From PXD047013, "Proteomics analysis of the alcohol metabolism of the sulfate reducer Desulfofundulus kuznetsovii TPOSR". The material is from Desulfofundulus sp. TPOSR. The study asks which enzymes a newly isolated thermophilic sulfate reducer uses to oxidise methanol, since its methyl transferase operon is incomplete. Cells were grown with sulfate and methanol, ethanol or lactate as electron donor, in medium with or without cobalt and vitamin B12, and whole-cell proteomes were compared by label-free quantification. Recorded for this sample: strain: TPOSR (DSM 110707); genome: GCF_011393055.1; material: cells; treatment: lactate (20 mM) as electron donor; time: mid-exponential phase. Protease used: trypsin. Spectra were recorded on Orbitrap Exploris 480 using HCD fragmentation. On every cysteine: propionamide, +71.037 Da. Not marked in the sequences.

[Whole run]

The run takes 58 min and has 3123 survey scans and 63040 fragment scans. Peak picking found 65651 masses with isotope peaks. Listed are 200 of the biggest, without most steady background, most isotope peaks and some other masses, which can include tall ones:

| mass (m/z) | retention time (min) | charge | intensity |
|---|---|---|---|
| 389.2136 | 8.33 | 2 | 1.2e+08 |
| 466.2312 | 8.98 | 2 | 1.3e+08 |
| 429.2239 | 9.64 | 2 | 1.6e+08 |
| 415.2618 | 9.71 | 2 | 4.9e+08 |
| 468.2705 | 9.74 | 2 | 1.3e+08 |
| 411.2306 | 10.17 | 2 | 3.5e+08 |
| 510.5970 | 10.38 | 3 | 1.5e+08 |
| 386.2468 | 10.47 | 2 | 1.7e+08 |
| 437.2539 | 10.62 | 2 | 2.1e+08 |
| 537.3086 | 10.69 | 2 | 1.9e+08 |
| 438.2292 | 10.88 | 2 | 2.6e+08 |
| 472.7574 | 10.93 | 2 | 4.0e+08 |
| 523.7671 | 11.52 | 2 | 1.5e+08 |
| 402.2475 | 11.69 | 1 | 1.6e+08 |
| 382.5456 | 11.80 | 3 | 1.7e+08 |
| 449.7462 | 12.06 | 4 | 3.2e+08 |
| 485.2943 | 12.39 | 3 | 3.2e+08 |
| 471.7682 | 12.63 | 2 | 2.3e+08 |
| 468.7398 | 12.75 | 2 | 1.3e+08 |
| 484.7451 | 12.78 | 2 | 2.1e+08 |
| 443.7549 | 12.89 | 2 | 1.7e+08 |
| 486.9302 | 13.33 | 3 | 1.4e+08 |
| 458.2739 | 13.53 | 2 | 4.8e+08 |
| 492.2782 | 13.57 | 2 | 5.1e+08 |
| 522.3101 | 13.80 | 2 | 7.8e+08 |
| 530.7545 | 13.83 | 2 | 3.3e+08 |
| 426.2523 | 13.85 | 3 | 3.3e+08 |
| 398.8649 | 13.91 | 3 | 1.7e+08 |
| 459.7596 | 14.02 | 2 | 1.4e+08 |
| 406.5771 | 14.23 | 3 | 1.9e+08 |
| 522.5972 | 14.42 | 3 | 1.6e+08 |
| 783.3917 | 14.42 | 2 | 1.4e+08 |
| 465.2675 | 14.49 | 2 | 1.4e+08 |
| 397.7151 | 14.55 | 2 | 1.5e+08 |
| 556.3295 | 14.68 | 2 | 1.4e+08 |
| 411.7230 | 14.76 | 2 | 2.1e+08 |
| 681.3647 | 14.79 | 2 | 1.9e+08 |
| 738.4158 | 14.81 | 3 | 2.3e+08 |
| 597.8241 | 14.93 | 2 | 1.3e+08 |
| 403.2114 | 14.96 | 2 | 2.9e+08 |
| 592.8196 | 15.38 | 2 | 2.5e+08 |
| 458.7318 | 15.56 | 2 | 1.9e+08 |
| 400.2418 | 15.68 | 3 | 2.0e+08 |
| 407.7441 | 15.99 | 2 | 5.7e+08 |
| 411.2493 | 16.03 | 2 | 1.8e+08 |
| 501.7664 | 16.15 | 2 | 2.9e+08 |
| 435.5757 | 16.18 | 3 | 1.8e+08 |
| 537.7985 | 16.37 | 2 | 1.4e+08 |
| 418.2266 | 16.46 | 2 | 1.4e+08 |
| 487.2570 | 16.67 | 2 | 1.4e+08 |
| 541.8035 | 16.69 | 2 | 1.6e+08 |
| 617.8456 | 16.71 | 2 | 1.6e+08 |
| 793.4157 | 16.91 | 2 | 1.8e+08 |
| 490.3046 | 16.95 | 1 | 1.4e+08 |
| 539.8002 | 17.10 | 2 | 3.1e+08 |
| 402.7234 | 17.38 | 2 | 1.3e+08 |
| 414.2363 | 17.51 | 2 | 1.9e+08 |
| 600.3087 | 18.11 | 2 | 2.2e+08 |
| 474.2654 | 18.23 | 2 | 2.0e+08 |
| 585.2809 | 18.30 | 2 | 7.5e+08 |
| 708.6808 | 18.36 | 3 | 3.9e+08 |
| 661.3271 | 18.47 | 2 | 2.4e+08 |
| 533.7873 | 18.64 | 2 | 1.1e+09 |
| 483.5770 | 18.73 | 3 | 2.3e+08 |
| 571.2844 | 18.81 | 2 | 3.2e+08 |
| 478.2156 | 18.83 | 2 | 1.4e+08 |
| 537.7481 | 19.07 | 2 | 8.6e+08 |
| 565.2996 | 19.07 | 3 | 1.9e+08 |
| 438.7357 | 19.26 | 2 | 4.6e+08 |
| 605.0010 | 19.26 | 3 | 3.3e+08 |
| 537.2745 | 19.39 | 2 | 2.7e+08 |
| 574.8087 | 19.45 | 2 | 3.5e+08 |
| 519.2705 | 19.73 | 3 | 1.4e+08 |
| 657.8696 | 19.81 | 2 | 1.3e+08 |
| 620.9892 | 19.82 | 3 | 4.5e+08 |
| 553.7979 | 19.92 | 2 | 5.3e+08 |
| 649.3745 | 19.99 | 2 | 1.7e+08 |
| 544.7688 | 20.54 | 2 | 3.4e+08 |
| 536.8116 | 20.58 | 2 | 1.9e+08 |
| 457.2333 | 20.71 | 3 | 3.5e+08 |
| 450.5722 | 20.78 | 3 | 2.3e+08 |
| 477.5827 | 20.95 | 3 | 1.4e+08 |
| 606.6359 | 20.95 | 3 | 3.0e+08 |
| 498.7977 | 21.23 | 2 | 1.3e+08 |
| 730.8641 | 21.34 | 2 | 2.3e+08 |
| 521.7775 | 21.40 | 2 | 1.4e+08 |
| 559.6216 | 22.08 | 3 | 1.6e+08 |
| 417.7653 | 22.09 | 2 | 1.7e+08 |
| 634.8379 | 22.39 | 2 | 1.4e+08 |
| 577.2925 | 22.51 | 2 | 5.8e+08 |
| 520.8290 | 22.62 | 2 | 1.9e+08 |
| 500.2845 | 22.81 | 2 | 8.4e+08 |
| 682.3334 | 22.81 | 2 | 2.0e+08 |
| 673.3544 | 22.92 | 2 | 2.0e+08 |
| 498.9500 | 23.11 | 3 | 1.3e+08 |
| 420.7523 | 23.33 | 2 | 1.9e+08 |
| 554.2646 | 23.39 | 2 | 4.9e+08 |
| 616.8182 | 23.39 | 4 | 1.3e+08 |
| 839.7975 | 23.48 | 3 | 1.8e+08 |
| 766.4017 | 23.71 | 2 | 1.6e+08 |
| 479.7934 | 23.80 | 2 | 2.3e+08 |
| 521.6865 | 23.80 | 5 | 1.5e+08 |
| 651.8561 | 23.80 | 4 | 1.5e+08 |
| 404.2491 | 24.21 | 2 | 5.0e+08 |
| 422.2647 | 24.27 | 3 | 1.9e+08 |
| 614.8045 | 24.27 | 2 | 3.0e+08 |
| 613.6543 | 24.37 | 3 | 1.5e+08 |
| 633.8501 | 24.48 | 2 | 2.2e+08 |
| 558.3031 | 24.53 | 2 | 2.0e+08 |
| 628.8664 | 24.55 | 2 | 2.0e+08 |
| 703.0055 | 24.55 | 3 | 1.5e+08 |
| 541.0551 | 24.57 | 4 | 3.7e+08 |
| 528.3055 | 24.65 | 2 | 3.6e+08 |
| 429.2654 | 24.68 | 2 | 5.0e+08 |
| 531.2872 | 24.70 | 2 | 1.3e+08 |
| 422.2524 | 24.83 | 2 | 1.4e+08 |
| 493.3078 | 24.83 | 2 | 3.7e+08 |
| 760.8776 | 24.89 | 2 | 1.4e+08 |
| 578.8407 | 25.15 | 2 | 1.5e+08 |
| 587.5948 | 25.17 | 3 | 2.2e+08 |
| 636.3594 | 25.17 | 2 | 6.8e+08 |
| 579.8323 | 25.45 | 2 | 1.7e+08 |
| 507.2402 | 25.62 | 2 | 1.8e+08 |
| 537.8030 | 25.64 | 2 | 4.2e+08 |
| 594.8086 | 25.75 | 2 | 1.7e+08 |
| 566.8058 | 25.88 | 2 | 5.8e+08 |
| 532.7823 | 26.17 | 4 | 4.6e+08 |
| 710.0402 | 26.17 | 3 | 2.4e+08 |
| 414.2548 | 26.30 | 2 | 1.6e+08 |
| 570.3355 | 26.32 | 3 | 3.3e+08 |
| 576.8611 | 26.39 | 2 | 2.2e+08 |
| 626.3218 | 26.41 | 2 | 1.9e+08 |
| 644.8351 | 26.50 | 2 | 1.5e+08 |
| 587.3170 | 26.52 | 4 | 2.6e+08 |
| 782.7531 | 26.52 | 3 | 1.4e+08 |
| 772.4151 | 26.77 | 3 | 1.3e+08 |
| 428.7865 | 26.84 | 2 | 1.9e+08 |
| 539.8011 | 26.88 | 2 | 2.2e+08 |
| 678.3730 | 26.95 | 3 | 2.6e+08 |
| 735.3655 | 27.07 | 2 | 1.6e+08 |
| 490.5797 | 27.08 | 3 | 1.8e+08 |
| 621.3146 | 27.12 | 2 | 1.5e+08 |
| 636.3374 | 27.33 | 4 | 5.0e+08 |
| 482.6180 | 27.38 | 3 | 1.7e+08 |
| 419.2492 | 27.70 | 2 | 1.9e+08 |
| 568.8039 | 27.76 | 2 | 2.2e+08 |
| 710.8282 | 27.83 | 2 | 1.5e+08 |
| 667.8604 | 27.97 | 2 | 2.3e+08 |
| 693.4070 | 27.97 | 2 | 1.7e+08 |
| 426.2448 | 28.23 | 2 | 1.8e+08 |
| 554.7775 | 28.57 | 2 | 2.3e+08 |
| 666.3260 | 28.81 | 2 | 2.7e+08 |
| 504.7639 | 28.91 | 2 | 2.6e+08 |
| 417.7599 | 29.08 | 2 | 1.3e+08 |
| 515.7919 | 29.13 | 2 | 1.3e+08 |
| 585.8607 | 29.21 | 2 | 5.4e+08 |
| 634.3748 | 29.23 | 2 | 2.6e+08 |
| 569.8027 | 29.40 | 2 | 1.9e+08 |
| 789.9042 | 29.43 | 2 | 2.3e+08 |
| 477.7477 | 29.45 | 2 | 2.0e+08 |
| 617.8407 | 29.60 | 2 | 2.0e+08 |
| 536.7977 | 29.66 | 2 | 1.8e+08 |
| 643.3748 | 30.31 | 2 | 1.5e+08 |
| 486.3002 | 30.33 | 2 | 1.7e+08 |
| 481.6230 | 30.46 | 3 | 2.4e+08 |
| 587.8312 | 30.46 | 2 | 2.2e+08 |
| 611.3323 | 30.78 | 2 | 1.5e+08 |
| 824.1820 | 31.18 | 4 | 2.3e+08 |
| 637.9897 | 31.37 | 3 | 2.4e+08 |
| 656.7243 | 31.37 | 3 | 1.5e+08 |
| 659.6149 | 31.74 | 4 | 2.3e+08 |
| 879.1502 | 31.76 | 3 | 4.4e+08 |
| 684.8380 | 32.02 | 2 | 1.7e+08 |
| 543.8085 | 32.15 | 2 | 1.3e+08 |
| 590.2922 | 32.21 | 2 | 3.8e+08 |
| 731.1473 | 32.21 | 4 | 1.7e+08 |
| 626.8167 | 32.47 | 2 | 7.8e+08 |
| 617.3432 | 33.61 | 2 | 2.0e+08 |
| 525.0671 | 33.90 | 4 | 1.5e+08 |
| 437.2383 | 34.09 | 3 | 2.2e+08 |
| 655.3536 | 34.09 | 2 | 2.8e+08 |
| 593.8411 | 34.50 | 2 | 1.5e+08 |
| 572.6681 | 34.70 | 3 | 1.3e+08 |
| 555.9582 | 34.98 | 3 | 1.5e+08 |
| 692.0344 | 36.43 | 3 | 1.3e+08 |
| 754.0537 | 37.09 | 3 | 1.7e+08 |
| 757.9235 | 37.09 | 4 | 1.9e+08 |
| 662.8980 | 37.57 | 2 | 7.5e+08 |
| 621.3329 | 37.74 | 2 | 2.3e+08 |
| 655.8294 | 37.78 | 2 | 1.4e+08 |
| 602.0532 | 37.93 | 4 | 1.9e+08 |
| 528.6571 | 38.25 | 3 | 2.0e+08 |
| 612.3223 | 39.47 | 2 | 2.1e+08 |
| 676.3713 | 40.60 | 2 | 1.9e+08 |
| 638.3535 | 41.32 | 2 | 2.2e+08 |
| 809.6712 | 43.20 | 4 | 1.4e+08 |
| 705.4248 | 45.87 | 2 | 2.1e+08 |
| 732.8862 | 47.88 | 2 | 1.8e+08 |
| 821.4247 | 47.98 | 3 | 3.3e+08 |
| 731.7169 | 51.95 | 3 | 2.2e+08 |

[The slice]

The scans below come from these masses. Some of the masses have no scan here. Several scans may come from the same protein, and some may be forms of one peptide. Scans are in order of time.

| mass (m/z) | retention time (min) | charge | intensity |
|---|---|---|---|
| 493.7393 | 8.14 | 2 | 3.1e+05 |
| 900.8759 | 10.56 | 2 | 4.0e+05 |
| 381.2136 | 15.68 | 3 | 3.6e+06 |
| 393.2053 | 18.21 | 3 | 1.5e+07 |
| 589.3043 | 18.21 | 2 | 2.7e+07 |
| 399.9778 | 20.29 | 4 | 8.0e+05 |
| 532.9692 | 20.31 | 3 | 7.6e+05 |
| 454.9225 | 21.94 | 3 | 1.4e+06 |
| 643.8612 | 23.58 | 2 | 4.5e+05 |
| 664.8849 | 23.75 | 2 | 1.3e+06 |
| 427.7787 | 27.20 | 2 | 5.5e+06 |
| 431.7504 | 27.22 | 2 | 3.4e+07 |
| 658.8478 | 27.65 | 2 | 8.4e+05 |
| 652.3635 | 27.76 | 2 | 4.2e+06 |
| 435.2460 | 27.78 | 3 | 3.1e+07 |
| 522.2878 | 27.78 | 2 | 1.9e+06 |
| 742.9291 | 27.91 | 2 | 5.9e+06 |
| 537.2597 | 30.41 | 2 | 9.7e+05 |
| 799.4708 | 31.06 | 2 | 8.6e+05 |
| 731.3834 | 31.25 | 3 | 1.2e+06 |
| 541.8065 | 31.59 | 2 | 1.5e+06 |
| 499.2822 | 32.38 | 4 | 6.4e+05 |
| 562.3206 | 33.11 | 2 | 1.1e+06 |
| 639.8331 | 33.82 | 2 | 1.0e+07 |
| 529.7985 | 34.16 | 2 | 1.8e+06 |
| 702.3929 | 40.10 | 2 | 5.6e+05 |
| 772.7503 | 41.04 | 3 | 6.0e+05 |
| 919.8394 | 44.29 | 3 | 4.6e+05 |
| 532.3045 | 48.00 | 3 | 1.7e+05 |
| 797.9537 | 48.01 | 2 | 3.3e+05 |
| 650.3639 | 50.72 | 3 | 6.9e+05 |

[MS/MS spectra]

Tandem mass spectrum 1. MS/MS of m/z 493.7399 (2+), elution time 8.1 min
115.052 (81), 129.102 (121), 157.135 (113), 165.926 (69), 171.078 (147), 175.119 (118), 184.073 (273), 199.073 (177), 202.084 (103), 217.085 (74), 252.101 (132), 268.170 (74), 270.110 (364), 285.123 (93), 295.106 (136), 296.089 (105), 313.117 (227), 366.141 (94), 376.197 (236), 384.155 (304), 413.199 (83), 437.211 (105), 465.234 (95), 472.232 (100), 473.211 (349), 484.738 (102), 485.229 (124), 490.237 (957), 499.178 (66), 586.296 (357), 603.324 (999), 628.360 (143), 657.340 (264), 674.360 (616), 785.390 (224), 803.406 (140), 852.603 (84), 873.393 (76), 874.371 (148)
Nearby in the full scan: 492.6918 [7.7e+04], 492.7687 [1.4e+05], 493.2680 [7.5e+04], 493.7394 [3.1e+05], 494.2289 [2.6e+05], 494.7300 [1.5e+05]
Likeliest peptide: GGSE(-18.01)AINSNR
Match confidence: 70%
Next best: GGS(-18.01)EAINSNR 20%
The fragments leave the site open.
Protein: Gamma-glutamyl phosphate reductase (proA, A0A1M6FHS5, Desulfofundulus thermosubterraneus)
Annotated peaks (first sequence): 175.119 [y1] | 376.197 [y3] | 490.237 [y4] | 603.324 [y5] | 674.360 [y6] | 785.390 [y7] | 465.234 [y9^2] | 115.052 [b2] | 202.084 [b3] | 313.117 [b4] | 384.155 [b5] | 472.232 [y4-H2O] | 473.211 [y4-NH3] | 586.296 [y5-NH3] | 657.340 [y6-NH3] | 184.073 [b3-H2O] | 295.106 [b4-H2O] | 366.141 [b5-H2O] | 285.123 [a4] | 484.738 [precursor-H2O^2] | 485.229 [precursor-NH3^2] | 171.078 [internal SE(-18.01)-CO] | 199.073 [internal SE(-18.01)] | 252.101 [internal SE(-18.01)A-H2O] | 270.110 [internal SE(-18.01)A]

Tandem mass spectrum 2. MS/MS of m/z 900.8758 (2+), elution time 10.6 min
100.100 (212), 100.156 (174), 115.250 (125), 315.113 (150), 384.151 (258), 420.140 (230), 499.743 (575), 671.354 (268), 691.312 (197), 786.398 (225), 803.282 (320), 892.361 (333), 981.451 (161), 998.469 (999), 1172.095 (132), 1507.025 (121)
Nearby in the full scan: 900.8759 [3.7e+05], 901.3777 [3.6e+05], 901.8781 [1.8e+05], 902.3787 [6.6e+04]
Likeliest peptide: MCNPNGDPDDENRPR
Match confidence: 90%
Protein: Type I-B CRISPR-associated protein Cas7/Csh2 (cas7b, A0A6N7ITF1, Desulfofundulus thermobenzoicus)
Annotated peaks: 671.354 [y5] | 786.398 [y6] | 998.469 [y8] | 499.743 [y8^2] | 691.312 [y12^2] | 420.140 [b3] | 803.282 [b7] | 981.451 [y8-NH3] | 892.361 [precursor-NH3^2] | 384.151 [internal PNGD]

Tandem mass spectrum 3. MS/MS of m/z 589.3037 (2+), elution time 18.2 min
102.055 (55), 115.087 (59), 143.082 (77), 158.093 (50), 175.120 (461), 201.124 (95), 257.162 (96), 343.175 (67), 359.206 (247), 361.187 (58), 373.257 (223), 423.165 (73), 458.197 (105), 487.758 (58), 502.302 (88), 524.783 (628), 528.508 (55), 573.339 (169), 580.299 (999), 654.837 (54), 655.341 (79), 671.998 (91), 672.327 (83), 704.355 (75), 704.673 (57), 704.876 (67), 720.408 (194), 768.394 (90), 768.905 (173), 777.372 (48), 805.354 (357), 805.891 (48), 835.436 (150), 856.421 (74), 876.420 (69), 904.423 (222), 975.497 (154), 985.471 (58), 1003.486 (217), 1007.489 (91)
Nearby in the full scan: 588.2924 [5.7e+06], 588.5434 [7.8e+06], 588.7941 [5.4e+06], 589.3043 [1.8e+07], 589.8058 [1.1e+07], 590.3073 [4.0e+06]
Likeliest peptide: EGRDFAEVVR
Match confidence: 99%
Protein: Probable transaldolase (tal, A0A1M6KCQ2, Desulfofundulus thermosubterraneus)
Annotated peaks: 175.120 [y1] | 373.257 [y3] | 502.302 [y4] | 573.339 [y5] | 720.408 [y6] | 835.436 [y7] | 524.783 [y9^2] | 343.175 [b3] | 458.197 [b4] | 805.354 [b7] | 904.423 [b8] | 1003.486 [b9] | 158.093 [y1-NH3] | 257.162 [y2-NH3] | 487.758 [y8-NH3^2] | 985.471 [b9-H2O] | 102.055 [a1] | 876.420 [a8] | 975.497 [a9] | 580.299 [precursor-H2O^2]

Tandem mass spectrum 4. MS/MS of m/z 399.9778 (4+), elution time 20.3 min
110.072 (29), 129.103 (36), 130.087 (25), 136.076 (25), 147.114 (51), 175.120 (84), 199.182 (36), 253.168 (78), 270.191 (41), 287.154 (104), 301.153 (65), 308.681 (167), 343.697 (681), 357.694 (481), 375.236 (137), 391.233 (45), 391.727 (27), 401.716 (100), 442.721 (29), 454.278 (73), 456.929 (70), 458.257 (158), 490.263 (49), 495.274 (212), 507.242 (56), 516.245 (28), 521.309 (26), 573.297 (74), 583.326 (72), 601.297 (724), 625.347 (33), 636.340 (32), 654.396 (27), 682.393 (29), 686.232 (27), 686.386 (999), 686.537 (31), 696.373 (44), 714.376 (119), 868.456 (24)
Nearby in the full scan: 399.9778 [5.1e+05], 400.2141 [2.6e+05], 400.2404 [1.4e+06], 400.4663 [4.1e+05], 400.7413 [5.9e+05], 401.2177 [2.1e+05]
Likeliest peptide: LDRPTVLADGDRLR
Match confidence: 99%
Protein: Forkhead associated (FHA) domain, binds pSer, pThr, pTyr (SAMN02745219_00463, A0A1M6BPF0, Desulfofundulus thermosubterraneus)
Annotated peaks: 175.120 [y1] | 308.681 [y5^2] | 401.716 [y7^2] | 458.257 [y8^2] | 456.929 [y12^3] | 495.274 [y13^3] | 583.326 [b5] | 682.393 [b6] | 654.396 [a6]

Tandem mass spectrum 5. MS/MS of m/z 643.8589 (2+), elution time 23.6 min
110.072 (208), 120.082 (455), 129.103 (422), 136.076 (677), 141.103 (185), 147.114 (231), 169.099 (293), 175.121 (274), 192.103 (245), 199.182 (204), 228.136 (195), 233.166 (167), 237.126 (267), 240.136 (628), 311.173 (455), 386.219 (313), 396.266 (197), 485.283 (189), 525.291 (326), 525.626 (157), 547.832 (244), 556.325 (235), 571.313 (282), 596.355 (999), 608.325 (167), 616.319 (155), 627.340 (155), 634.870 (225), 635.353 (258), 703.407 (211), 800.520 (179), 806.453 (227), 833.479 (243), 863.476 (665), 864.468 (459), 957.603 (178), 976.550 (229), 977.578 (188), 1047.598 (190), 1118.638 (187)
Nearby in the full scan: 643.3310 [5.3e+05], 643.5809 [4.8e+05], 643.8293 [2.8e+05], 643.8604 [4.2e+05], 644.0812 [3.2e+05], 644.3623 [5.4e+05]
Likeliest peptide: APAAIGPYSQAIK
Match confidence: 90%
Protein: Endoribonuclease L-PSP (SAMN02745219_03431, A0A1M6MGH8, Desulfofundulus thermosubterraneus)
Annotated peaks: 147.114 [y1] | 806.453 [y7] | 863.476 [y8] | 976.550 [y9] | 1047.598 [y10] | 1118.638 [y11] | 169.099 [b2] | 240.136 [b3] | 311.173 [b4] | 129.103 [y1-H2O] | 141.103 [a2] | 634.870 [precursor-H2O^2] | 635.353 [precursor-NH3^2] | 136.076 [immonium Y]

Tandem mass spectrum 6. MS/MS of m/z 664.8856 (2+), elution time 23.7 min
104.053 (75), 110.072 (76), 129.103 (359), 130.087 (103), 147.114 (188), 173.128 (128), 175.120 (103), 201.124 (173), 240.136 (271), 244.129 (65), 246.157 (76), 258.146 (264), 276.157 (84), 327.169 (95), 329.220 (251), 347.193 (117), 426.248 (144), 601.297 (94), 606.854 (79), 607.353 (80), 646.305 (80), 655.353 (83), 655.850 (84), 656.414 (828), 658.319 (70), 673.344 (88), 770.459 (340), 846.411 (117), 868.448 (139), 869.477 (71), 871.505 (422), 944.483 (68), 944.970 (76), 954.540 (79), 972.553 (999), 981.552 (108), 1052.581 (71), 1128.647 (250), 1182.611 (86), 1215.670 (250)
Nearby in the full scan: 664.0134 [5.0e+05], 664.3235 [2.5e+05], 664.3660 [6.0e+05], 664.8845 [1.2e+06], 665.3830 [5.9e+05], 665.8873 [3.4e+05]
Likeliest peptide: ISGVTTNPSLIAR
Match confidence: 99%
Protein: Probable transaldolase (tal, A0A1M6KCQ2, Desulfofundulus thermosubterraneus)
Annotated peaks: 175.120 [y1] | 246.157 [y2] | 656.414 [y6] | 770.459 [y7] | 871.505 [y8] | 972.553 [y9] | 1128.647 [y11] | 1215.670 [y12] | 201.124 [b2] | 258.146 [b3] | 954.540 [y9-H2O] | 240.136 [b3-H2O] | 655.353 [b7-H2O] | 173.128 [a2] | 244.129 [internal SGV]

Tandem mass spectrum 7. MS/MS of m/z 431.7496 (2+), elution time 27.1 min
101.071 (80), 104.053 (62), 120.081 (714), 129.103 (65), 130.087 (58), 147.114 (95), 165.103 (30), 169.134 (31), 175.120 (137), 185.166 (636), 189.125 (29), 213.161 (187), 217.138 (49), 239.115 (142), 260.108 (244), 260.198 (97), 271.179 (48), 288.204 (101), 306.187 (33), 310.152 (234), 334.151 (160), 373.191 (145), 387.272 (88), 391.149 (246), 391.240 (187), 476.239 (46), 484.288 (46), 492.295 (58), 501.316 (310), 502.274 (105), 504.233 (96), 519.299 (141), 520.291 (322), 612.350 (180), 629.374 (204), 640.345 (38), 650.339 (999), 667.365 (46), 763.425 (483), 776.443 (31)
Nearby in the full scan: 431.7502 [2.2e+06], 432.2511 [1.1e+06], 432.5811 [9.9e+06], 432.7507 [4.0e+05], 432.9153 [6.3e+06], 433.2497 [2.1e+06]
Likeliest peptide: VLMQMLK
Match confidence: 99%
Protein: Probable transaldolase (tal, A0A1M6KCQ2, Desulfofundulus thermosubterraneus)
Annotated peaks: 147.114 [y1] | 260.198 [y2] | 391.240 [y3] | 519.299 [y4] | 650.339 [y5] | 763.425 [y6] | 213.161 [b2] | 129.103 [y1-H2O] | 130.087 [y1-NH3] | 502.274 [y4-NH3] | 185.166 [a2] | 260.108 [internal MQ] | 373.191 [internal LMQ] | 391.149 [internal MQM] | 504.233 [internal LMQM] | 101.071 [immonium Q] | 104.053 [immonium M]
Probable second peptide in the scan: THAPLFQNVLR [z=3] - 175.120 [y1] | 239.115 [b2] | 288.204 [y2] | 310.152 [b3] | 387.272 [y3] | 501.316 [y4] | 520.291 [b5] | 629.374 [y5] | 667.365 [b6] | 776.443 [y6]

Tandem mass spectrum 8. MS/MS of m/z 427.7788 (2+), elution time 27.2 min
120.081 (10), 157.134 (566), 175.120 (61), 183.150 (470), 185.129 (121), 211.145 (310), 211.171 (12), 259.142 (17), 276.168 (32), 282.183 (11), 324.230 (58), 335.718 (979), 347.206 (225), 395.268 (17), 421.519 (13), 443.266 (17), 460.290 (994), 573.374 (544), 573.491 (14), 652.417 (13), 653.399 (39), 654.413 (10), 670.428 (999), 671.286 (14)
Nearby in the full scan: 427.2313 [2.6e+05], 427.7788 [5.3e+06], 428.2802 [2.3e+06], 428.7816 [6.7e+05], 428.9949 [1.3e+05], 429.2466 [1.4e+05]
Likeliest peptide: AIPLLATR
Match confidence: 99%
Protein: Type I-B CRISPR-associated protein Cas7/Csh2 (cas7b, A0A6N7ITF1, Desulfofundulus thermobenzoicus)
Annotated peaks: 175.120 [y1] | 276.168 [y2] | 347.206 [y3] | 460.290 [y4] | 573.374 [y5] | 670.428 [y6] | 335.718 [y6^2] | 185.129 [b2] | 282.183 [b3] | 395.268 [b4] | 259.142 [y2-NH3] | 443.266 [y4-NH3] | 652.417 [y6-H2O] | 653.399 [y6-NH3] | 157.134 [a2] | 183.150 [internal IP-CO] | 211.145 [internal IP] | 324.230 [internal IPL]

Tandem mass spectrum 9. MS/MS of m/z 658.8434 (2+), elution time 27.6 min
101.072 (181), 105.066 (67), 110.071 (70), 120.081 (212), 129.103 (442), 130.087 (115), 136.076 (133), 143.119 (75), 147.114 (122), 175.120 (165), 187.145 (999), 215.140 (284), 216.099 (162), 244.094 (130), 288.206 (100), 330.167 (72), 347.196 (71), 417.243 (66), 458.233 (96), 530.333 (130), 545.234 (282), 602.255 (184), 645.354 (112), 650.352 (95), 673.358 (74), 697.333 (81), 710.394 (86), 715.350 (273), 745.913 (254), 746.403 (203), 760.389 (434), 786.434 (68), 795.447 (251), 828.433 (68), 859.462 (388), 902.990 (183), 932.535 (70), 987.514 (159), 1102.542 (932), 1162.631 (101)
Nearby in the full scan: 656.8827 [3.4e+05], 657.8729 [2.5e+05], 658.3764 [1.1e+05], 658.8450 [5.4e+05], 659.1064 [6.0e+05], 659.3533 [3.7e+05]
Likeliest peptide: TIDQVDDLEIR
Match confidence: 99%
Protein: Sensor protein DegS (SAMN02745219_00127, A0A1M6AFF1, Desulfofundulus thermosubterraneus)
Annotated peaks: 175.120 [y1] | 288.206 [y2] | 417.243 [y3] | 530.333 [y4] | 645.354 [y5] | 760.389 [y6] | 859.462 [y7] | 987.514 [y8] | 1102.542 [y9] | 215.140 [b2] | 330.167 [b3] | 458.233 [b4] | 187.145 [a2] | 216.099 [internal DQ-CO] | 244.094 [internal DQ] | 101.072 [immonium Q]

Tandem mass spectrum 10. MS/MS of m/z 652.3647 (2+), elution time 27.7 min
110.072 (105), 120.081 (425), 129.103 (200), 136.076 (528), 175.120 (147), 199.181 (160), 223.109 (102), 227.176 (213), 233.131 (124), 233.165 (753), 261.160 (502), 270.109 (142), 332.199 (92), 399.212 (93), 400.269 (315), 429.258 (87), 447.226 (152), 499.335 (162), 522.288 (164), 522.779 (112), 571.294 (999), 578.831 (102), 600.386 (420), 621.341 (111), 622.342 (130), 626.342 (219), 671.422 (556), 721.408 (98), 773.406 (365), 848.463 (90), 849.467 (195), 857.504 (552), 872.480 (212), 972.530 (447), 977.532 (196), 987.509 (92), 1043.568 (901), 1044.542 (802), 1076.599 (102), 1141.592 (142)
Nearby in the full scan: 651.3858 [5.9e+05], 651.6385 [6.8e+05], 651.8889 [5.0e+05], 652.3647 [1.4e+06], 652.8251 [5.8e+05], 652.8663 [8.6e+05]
Likeliest peptide: FLADWATVPRK
Match confidence: 99%
Protein: Probable transaldolase (tal, A0A1M6KCQ2, Desulfofundulus thermosubterraneus)
Annotated peaks: 400.269 [y3] | 499.335 [y4] | 600.386 [y5] | 671.422 [y6] | 857.504 [y7] | 429.258 [y7^2] | 972.530 [y8] | 1043.568 [y9] | 522.288 [y9^2] | 578.831 [y10^2] | 261.160 [b2] | 332.199 [b3] | 447.226 [b4] | 129.103 [y1-H2O] | 233.165 [a2] | 120.081 [immonium F]

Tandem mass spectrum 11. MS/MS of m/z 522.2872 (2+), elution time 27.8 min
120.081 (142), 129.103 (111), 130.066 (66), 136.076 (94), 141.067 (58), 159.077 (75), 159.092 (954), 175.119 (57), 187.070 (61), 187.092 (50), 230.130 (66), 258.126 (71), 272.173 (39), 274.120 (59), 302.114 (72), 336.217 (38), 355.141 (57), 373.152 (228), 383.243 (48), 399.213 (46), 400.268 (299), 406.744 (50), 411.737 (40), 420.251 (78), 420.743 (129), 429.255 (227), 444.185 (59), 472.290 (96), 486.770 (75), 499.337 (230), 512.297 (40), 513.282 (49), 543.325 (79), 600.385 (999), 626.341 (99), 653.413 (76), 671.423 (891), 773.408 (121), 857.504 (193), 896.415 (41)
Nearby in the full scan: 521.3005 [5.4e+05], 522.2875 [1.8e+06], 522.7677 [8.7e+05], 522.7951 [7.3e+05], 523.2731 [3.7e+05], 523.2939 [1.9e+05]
Relative to scan 10, this peptide measures about 260.15 Da lighter. The two peak together, so the shorter may have broken off the longer in the ion source. The peaks in common include that scan's y3, y4, y5, y6, y7 and y7^2. Shifted by that mass: scan 10's b4 to 187.070 (b2 here).
Likeliest peptide: ADWATVPRK
Match confidence: 99%
Protein: Probable transaldolase (tal, A0A1M6KCQ2, Desulfofundulus thermosubterraneus)
Annotated peaks: 400.268 [y3] | 499.337 [y4] | 600.385 [y5] | 671.423 [y6] | 336.217 [y6^2] | 857.504 [y7] | 429.255 [y7^2] | 486.770 [y8^2] | 187.070 [b2] | 373.152 [b3] | 444.185 [b4] | 129.103 [y1-H2O] | 383.243 [y3-NH3] | 653.413 [y6-H2O] | 420.251 [y7-H2O^2] | 420.743 [y7-NH3^2] | 355.141 [b3-H2O] | 159.077 [a2] | 513.282 [precursor-H2O^2] | 230.130 [internal WA-CO] | 258.126 [internal WA] | 274.120 [internal DW-CO] | 302.114 [internal DW] | 159.092 [immonium W]

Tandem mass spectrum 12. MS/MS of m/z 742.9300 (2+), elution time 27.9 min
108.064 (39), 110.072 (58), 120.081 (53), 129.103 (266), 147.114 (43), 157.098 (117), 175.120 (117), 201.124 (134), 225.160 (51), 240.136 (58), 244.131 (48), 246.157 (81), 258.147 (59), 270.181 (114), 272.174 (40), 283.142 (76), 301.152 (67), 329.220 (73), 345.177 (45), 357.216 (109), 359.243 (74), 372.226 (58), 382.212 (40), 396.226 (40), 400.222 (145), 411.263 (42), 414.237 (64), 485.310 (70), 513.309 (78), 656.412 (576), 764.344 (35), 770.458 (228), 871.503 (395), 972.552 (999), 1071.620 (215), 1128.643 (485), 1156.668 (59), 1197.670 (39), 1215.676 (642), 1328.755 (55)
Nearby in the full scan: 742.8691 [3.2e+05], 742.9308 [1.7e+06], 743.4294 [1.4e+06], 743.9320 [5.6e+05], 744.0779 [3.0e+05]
Compared with scan 6, this peptide measures about 156.09 Da heavier. Shared peaks include scan 6's y1, y2, y6, y7, y8, y9, y11 and y12. Moved by the same mass: that scan's b2 to 357.216 (b4 here), b3 to 414.237 (b5 here).
Likeliest peptide: GVISGVTTNPSLIAR
Match confidence: 99%
Protein: Probable transaldolase (tal, A0A1M6KCQ2, Desulfofundulus thermosubterraneus)
Annotated peaks: 175.120 [y1] | 246.157 [y2] | 359.243 [y3] | 656.412 [y6] | 770.458 [y7] | 871.503 [y8] | 972.552 [y9] | 1071.620 [y10] | 1128.643 [y11] | 1215.676 [y12] | 1328.755 [y13] | 157.098 [b2] | 270.181 [b3] | 357.216 [b4] | 414.237 [b5] | 513.309 [b6] | 1197.670 [y12-H2O] | 396.226 [b5-H2O] | 129.103 [a2] | 329.220 [a4] | 485.310 [a6] | 201.124 [internal IS] | 240.136 [internal ISG-H2O] | 244.131 [internal SGV] | 258.147 [internal ISG] | 345.177 [internal SGVT] | 411.263 [internal PSLI]

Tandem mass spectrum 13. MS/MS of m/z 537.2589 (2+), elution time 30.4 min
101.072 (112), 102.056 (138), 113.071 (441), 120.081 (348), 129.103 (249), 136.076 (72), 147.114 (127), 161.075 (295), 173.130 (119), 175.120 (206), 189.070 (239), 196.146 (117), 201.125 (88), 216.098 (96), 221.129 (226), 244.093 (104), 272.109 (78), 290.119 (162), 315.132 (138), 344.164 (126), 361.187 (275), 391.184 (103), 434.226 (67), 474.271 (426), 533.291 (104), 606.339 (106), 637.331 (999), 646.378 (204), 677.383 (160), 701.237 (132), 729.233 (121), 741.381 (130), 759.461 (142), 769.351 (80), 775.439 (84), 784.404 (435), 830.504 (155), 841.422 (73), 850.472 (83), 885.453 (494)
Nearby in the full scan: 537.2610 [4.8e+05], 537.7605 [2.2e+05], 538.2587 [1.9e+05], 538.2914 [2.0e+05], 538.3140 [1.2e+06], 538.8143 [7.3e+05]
Likeliest peptide: GMTFYLGER
Match confidence: 99%
Protein: Forkhead associated (FHA) domain, binds pSer, pThr, pTyr (SAMN02745219_00463, A0A1M6BPF0, Desulfofundulus thermosubterraneus)
Annotated peaks: 175.120 [y1] | 361.187 [y3] | 474.271 [y4] | 637.331 [y5] | 784.404 [y6] | 885.453 [y7] | 189.070 [b2] | 290.119 [b3] | 434.226 [y7-H2O^2] | 272.109 [b3-H2O] | 161.075 [a2] | 102.056 [immonium E] | 120.081 [immonium F] | 136.076 [immonium Y]

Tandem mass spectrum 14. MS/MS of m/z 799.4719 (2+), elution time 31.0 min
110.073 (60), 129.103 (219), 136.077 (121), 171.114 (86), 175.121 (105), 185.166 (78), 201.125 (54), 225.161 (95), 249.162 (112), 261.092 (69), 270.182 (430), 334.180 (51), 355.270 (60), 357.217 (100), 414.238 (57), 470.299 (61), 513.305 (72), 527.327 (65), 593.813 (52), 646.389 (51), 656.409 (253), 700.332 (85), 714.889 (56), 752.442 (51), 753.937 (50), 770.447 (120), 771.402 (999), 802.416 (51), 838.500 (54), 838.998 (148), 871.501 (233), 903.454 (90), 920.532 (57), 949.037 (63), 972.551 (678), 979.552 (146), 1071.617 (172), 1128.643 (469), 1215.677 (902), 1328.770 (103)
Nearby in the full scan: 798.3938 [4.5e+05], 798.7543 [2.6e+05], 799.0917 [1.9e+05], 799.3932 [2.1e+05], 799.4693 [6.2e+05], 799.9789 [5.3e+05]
Relative to scan 12, this peptide measures about 113.08 Da heavier. Shared peaks include scan 12's y6, y7, y8, y9, y10, y11, y12 and y13. Shifted by that mass: that scan's b2 to 270.182 (b3 here), b4 to 470.299 (b5 here), b5 to 527.327 (b6 here).
Likeliest peptide: LGVISGVTTNPSLIAR
Match confidence: 99%
Protein: Probable transaldolase (tal, A0A1M6KCQ2, Desulfofundulus thermosubterraneus)
Annotated peaks: 175.121 [y1] | 656.409 [y6] | 770.447 [y7] | 871.501 [y8] | 972.551 [y9] | 1071.617 [y10] | 1128.643 [y11] | 1215.677 [y12] | 1328.770 [y13] | 171.114 [b2] | 270.182 [b3] | 470.299 [b5] | 527.327 [b6] | 752.442 [y7-H2O] | 201.125 [internal IS] | 357.217 [internal GVIS]

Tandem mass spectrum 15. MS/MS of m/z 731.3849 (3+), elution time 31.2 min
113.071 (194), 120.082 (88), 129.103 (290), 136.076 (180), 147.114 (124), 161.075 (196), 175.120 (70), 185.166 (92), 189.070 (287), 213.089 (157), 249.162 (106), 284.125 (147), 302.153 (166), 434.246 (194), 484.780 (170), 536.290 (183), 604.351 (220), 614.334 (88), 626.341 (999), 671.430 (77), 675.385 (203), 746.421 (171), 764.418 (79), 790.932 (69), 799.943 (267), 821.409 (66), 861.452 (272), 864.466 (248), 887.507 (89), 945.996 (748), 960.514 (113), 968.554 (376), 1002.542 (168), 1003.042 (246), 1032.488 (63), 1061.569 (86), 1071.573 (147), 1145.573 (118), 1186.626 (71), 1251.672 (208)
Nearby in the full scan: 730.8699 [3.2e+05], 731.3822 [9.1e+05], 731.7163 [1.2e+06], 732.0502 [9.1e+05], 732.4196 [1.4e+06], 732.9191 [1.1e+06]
Likeliest peptide: GMIYEARPNVTVDAAGLCLK
Match confidence: 99%
Protein: Gamma-glutamyl phosphate reductase (proA, A0A1M6FHS5, Desulfofundulus thermosubterraneus)
Annotated peaks: 147.114 [y1] | 434.246 [y3] | 604.351 [y5] | 675.385 [y6] | 746.421 [y7] | 861.452 [y8] | 960.514 [y9] | 1061.569 [y10] | 764.418 [y14^2] | 799.943 [y15^2] | 864.466 [y16^2] | 945.996 [y17^2] | 1002.542 [y18^2] | 189.070 [b2] | 302.153 [b3] | 821.409 [b7] | 1032.488 [b9] | 129.103 [y1-H2O] | 790.932 [y15-H2O^2] | 161.075 [a2] | 136.076 [immonium Y] | 1003.042 [y18^2+i]

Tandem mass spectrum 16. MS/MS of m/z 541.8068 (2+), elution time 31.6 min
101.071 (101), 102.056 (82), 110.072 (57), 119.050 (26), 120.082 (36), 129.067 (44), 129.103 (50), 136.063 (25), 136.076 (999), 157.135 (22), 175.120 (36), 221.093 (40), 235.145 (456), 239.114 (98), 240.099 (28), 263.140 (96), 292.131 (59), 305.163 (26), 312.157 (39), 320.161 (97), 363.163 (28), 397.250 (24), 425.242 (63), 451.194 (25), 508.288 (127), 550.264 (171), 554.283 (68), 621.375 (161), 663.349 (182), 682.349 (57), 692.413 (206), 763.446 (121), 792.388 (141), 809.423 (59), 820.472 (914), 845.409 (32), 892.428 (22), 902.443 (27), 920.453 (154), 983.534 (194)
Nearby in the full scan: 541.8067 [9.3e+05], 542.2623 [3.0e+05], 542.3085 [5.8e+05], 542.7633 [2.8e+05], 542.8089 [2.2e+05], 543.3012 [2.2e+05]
Likeliest peptide: VYGAALSVFR
Match confidence: 99%
Protein: DUF155 domain-containing protein (SAMN02745219_02335, A0A1M6IIE6, Desulfofundulus thermosubterraneus)
Annotated peaks: 175.120 [y1] | 508.288 [y4] | 621.375 [y5] | 692.413 [y6] | 763.446 [y7] | 820.472 [y8] | 983.534 [y9] | 263.140 [b2] | 320.161 [b3] | 305.163 [y2-NH3] | 235.145 [a2] | 101.071 [internal GA-CO] | 129.067 [internal GA] | 221.093 [internal YG] | 292.131 [internal YGA] | 120.082 [immonium F] | 136.076 [immonium Y]

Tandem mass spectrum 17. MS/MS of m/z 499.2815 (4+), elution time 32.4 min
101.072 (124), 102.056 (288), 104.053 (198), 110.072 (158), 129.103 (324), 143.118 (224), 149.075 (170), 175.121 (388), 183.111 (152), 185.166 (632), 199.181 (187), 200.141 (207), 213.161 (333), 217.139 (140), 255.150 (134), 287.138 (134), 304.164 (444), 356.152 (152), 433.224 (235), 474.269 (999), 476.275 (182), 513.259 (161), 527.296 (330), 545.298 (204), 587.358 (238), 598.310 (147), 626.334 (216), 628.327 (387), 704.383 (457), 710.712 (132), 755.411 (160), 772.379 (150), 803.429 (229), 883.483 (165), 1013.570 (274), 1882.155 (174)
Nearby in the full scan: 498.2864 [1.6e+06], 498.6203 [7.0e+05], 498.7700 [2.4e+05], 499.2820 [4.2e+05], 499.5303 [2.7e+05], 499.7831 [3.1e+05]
Likeliest peptide: VLMQMLKHPLTDIGIER
Match confidence: 90%
Protein: Probable transaldolase (tal, A0A1M6KCQ2, Desulfofundulus thermosubterraneus)
Annotated peaks: 175.121 [y1] | 304.164 [y2] | 474.269 [y4] | 587.358 [y5] | 803.429 [y7] | 1013.570 [y9] | 213.161 [b2] | 704.383 [b12^2] | 287.138 [y2-NH3] | 185.166 [a2] | 101.072 [immonium Q] | 102.056 [immonium E] | 104.053 [immonium M] | 110.072 [immonium H]

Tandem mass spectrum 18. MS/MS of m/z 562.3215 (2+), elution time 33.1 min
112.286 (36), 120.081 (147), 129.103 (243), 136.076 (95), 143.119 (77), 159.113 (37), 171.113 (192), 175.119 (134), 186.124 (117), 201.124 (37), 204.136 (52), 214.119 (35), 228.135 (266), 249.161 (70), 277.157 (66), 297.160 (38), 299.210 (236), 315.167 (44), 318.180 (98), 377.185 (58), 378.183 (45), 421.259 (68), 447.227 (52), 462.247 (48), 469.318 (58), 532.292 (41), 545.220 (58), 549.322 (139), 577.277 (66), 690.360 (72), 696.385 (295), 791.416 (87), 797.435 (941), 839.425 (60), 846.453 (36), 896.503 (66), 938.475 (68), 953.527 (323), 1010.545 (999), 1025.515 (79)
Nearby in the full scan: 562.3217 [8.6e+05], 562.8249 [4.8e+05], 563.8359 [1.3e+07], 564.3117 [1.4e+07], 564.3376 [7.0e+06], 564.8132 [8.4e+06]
Likeliest peptide: IGGVTFQFVR
Match confidence: 99%
Protein: Forkhead associated (FHA) domain, binds pSer, pThr, pTyr (SAMN02745219_00463, A0A1M6BPF0, Desulfofundulus thermosubterraneus)
Annotated peaks: 175.119 [y1] | 421.259 [y3] | 549.322 [y4] | 696.385 [y5] | 797.435 [y6] | 896.503 [y7] | 953.527 [y8] | 1010.545 [y9] | 171.113 [b2] | 228.135 [b3] | 532.292 [y4-NH3] | 143.119 [a2] | 201.124 [internal VT] | 214.119 [internal GGV] | 315.167 [internal GGVT] | 377.185 [internal TFQ] | 120.081 [immonium F]

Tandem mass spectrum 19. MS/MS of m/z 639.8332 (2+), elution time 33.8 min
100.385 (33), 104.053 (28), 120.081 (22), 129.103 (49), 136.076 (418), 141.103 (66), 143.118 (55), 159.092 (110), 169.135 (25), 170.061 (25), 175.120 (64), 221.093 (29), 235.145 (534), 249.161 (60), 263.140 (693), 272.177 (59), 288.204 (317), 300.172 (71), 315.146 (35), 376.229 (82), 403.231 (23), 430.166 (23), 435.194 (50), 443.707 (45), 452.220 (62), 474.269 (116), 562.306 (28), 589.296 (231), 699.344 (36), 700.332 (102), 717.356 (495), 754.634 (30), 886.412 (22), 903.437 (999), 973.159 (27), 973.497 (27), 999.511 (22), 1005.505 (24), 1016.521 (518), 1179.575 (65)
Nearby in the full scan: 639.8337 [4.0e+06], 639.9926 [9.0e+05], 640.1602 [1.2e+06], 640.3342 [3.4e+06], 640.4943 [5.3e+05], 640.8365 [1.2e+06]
Likeliest peptide: VYIWQDADLR
Match confidence: 99%
Protein: Type I-B CRISPR-associated protein Cas7/Csh2 (cas7b, A0A6N7ITF1, Desulfofundulus thermobenzoicus)
Annotated peaks: 175.120 [y1] | 288.204 [y2] | 403.231 [y3] | 474.269 [y4] | 589.296 [y5] | 717.356 [y6] | 903.437 [y7] | 452.220 [y7^2] | 1016.521 [y8] | 1179.575 [y9] | 263.140 [b2] | 376.229 [b3] | 562.306 [b4] | 699.344 [y6-H2O] | 700.332 [y6-NH3] | 886.412 [y7-NH3] | 443.707 [y7-NH3^2] | 235.145 [a2] | 272.177 [internal IW-CO] | 300.172 [internal IW] | 315.146 [internal WQ] | 136.076 [immonium Y] | 159.092 [immonium W]

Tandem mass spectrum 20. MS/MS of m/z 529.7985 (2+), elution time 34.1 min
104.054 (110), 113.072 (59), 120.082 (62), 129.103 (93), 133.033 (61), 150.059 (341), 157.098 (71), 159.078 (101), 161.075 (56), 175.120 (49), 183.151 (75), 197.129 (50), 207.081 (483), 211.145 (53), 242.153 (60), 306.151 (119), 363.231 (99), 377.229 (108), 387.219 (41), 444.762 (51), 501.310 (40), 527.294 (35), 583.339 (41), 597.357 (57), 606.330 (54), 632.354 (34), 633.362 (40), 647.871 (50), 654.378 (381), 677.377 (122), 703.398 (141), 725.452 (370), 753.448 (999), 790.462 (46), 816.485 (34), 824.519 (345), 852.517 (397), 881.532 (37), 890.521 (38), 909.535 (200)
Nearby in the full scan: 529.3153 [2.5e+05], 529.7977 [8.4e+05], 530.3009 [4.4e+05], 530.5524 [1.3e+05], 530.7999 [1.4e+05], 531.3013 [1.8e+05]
Likeliest peptide: MRVPLGVVGM
Match confidence: 99%
Protein: Gamma-glutamyl phosphate reductase (proA, A0A1M6FHS5, Desulfofundulus thermosubterraneus)
Annotated peaks: 150.059 [y1] | 207.081 [y2] | 306.151 [y3] | 387.219 [b3] | 597.357 [b5] | 654.378 [b6] | 753.448 [b7] | 377.229 [b7^2] | 852.517 [b8] | 909.535 [b9] | 725.452 [a7] | 824.519 [a8] | 129.103 [internal GV-CO] | 157.098 [internal GV] | 183.151 [internal PL-CO] | 197.129 [internal VP] | 211.145 [internal PL] | 104.054 [immonium M]

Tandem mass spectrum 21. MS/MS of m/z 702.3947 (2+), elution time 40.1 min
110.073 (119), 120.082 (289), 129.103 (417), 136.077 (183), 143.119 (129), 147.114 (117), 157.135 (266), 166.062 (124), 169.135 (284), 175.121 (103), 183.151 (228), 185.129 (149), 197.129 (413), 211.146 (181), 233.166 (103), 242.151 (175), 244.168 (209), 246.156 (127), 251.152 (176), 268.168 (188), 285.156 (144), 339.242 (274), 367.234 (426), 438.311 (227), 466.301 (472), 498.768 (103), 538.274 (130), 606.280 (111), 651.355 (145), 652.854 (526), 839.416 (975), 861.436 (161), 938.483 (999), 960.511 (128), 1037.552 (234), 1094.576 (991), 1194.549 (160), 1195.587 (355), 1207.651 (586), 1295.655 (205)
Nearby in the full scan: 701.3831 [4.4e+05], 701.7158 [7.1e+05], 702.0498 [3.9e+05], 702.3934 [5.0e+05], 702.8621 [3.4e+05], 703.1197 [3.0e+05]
Likeliest peptide: VPLGVVGMIYEAR
Match confidence: 99%
Protein: Gamma-glutamyl phosphate reductase (proA, A0A1M6FHS5, Desulfofundulus thermosubterraneus)
Annotated peaks: 175.121 [y1] | 246.156 [y2] | 538.274 [y4] | 651.355 [y5] | 839.416 [y7] | 938.483 [y8] | 1037.552 [y9] | 1094.576 [y10] | 1207.651 [y11] | 652.854 [y12^2] | 197.129 [b2] | 367.234 [b4] | 466.301 [b5] | 169.135 [a2] | 339.242 [a4] | 438.311 [a5] | 183.151 [internal PL-CO] | 211.146 [internal PL] | 268.168 [internal PLG] | 136.077 [immonium Y]

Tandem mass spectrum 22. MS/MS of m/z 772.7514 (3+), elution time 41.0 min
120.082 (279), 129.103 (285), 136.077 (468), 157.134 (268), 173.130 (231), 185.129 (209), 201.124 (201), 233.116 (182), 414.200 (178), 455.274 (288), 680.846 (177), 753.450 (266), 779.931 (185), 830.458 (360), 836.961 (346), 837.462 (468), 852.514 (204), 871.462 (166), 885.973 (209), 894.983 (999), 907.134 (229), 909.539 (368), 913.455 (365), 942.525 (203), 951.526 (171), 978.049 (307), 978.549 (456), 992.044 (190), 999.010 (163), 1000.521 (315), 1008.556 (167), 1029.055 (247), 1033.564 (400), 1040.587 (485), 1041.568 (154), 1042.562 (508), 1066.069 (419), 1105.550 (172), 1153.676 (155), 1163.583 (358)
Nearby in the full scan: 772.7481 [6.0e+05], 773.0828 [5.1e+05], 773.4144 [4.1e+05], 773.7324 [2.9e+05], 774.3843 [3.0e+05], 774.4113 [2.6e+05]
Against scan 20, the neutral mass is about 1257.65 Da heavier. Shared peaks include scan 20's b7, b8 and b9.
Likeliest peptide: MRVPLGVVGMIYEARPNVTVD
Match confidence: 99%
Protein: Gamma-glutamyl phosphate reductase (proA, A0A1M6FHS5, Desulfofundulus thermosubterraneus)
Annotated peaks: 233.116 [y2] | 871.462 [y8] | 1000.521 [y9] | 1163.583 [y10] | 753.450 [b7] | 852.514 [b8] | 909.539 [b9] | 455.274 [b9^2] | 1040.587 [b10] | 1153.676 [b11] | 836.961 [b15^2] | 942.525 [b17^2] | 992.044 [b18^2] | 1042.562 [b19^2] | 1033.564 [b19-H2O^2] | 136.077 [immonium Y] | 837.462 [b15^2+i]

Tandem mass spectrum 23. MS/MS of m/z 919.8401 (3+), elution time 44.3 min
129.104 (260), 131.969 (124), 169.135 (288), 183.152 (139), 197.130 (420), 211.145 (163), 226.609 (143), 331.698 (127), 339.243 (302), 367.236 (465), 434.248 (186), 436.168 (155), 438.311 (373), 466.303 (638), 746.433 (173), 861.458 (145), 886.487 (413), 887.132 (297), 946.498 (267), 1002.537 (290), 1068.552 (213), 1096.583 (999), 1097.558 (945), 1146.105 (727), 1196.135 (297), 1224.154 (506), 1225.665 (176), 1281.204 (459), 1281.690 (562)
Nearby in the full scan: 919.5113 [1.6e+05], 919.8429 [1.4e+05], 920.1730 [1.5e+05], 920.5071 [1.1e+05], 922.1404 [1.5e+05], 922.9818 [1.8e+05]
Likeliest peptide: VPLGVVGMIYEARPNVTVDAAGLCLK with an M+1 precursor
Match confidence: 90%
Protein: Gamma-glutamyl phosphate reductase (proA, A0A1M6FHS5, Desulfofundulus thermosubterraneus)
Annotated peaks: 434.248 [y3] | 746.433 [y7] | 861.458 [y8] | 1002.537 [y18^2] | 1096.583 [y20^2] | 1146.105 [y21^2] | 1224.154 [y23^2] | 886.487 [y25^3] | 197.130 [b2] | 367.236 [b4] | 466.303 [b5] | 129.104 [y1-H2O] | 1068.552 [b21-NH3^2] | 169.135 [a2] | 339.243 [a4] | 438.311 [a5] | 183.152 [internal PL-CO] | 211.145 [internal PL]

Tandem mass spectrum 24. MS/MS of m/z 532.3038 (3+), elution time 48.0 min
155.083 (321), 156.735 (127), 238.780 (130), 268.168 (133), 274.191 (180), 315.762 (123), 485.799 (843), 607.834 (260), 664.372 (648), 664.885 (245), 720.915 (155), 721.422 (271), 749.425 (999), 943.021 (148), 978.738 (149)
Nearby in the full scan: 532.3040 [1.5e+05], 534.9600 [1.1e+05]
Likeliest peptide: PGLLEDLRAAGVEVR
Match confidence: 90%
Protein: Gamma-glutamyl phosphate reductase (proA, A0A1M6FHS5, Desulfofundulus thermosubterraneus)
Annotated peaks: 274.191 [y2] | 485.799 [y9^2] | 607.834 [y11^2] | 664.372 [y12^2] | 720.915 [y13^2] | 749.425 [y14^2] | 155.083 [b2] | 268.168 [b3] | 721.422 [y13^2+i]

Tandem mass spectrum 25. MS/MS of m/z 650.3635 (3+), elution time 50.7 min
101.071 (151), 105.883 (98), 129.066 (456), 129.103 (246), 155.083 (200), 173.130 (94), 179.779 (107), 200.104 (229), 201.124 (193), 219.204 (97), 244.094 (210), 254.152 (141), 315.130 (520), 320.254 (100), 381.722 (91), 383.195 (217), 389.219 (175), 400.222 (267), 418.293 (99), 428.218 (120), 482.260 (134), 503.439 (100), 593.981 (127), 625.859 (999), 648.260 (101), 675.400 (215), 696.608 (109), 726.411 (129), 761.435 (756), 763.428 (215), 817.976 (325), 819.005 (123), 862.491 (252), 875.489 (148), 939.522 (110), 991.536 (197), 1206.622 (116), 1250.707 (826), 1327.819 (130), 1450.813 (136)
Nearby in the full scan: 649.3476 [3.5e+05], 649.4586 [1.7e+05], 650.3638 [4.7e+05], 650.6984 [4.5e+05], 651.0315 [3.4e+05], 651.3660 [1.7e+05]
Likeliest peptide: AGADIATVPYKVLMQMLK
Match confidence: 99%
Protein: Probable transaldolase (tal, A0A1M6KCQ2, Desulfofundulus thermosubterraneus)
Annotated peaks: 763.428 [y6] | 862.491 [y7] | 1250.707 [y10] | 625.859 [y10^2] | 675.400 [y11^2] | 1450.813 [y12] | 761.435 [y13^2] | 817.976 [y14^2] | 875.489 [y15^2] | 939.522 [y17^2] | 129.066 [b2] | 200.104 [b3] | 315.130 [b4] | 428.218 [b5] | 129.103 [y1-H2O] | 101.071 [a2] | 400.222 [a5] | 173.130 [internal TV-CO] | 201.124 [internal TV] | 244.094 [internal GAD] | 389.219 [internal PYK]

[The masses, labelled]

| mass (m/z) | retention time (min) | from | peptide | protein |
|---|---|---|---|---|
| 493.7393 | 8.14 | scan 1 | GGSE(-18.01)AINSNR (site uncertain) | proA |
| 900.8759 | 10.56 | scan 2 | MCNPNGDPDDENRPR | cas7b |
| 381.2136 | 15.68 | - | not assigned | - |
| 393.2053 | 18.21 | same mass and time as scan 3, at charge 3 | EGRDFAEVVR | tal |
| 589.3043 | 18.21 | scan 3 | EGRDFAEVVR | tal |
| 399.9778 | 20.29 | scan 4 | LDRPTVLADGDRLR | Forkhead associated (FHA) domain, binds pSer, pThr, pTyr (A0A1M6BPF0) |
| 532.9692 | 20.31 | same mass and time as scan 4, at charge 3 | LDRPTVLADGDRLR | Forkhead associated (FHA) domain, binds pSer, pThr, pTyr (A0A1M6BPF0) |
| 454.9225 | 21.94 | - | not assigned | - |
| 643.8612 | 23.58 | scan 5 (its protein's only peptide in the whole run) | APAAIGPYSQAIK | Endoribonuclease L-PSP (A0A1M6MGH8) (rests on one peptide) |
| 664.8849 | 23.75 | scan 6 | ISGVTTNPSLIAR | tal |
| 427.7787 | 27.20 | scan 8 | AIPLLATR | cas7b |
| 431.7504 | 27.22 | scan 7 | VLMQMLK | tal |
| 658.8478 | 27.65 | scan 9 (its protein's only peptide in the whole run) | TIDQVDDLEIR | Sensor protein DegS (A0A1M6AFF1) (rests on one peptide) |
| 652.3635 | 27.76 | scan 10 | FLADWATVPRK | tal |
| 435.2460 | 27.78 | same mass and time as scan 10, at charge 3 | FLADWATVPRK | tal |
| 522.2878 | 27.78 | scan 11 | ADWATVPRK | tal |
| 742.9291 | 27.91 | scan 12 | GVISGVTTNPSLIAR | tal |
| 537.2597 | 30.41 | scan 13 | GMTFYLGER | Forkhead associated (FHA) domain, binds pSer, pThr, pTyr (A0A1M6BPF0) |
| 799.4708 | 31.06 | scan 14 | LGVISGVTTNPSLIAR | tal |
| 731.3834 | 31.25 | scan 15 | GMIYEARPNVTVDAAGLCLK | proA |
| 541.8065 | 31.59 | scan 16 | VYGAALSVFR | DUF155 domain-containing protein (A0A1M6IIE6) |
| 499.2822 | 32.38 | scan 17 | VLMQMLKHPLTDIGIER | tal |
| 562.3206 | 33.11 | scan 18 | IGGVTFQFVR | Forkhead associated (FHA) domain, binds pSer, pThr, pTyr (A0A1M6BPF0) |
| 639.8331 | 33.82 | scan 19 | VYIWQDADLR | cas7b |
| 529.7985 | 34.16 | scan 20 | MRVPLGVVGM | proA |
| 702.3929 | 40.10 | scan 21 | VPLGVVGMIYEAR | proA |
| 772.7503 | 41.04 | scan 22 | MRVPLGVVGMIYEARPNVTVD | proA |
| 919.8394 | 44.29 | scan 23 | VPLGVVGMIYEARPNVTVDAAGLCLK with an M+1 precursor | proA |
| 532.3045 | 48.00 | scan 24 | PGLLEDLRAAGVEVR | proA |
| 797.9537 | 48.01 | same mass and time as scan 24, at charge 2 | PGLLEDLRAAGVEVR | proA |
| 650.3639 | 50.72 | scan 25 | AGADIATVPYKVLMQMLK | tal |

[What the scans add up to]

- Scans 1, 15, 20, 21, 22, 23 and 24: 7 peptides of Gamma-glutamyl phosphate reductase (proA, A0A1M6FHS5, Desulfofundulus thermosubterraneus). These scans cover residues 115-142, 151-160 and 278-292 of its 420 residues.
- Scans 2, 8 and 19: 3 peptides of Type I-B CRISPR-associated protein Cas7/Csh2 (cas7b, A0A6N7ITF1, Desulfofundulus thermobenzoicus). These scans cover residues 19-33, 213-220 and 284-293 of its 322 residues.
- Scans 3, 6, 7, 10, 11, 12, 14, 17 and 25: 9 peptides of Probable transaldolase (tal, A0A1M6KCQ2, Desulfofundulus thermosubterraneus). These scans cover residues 19-44 and 177-215 of its 215 residues.
- Scans 4, 13 and 18: 3 peptides of Forkhead associated (FHA) domain, binds pSer, pThr, pTyr (SAMN02745219_00463, A0A1M6BPF0, Desulfofundulus thermosubterraneus). These scans cover residues 80-88 and 138-161 of its 169 residues.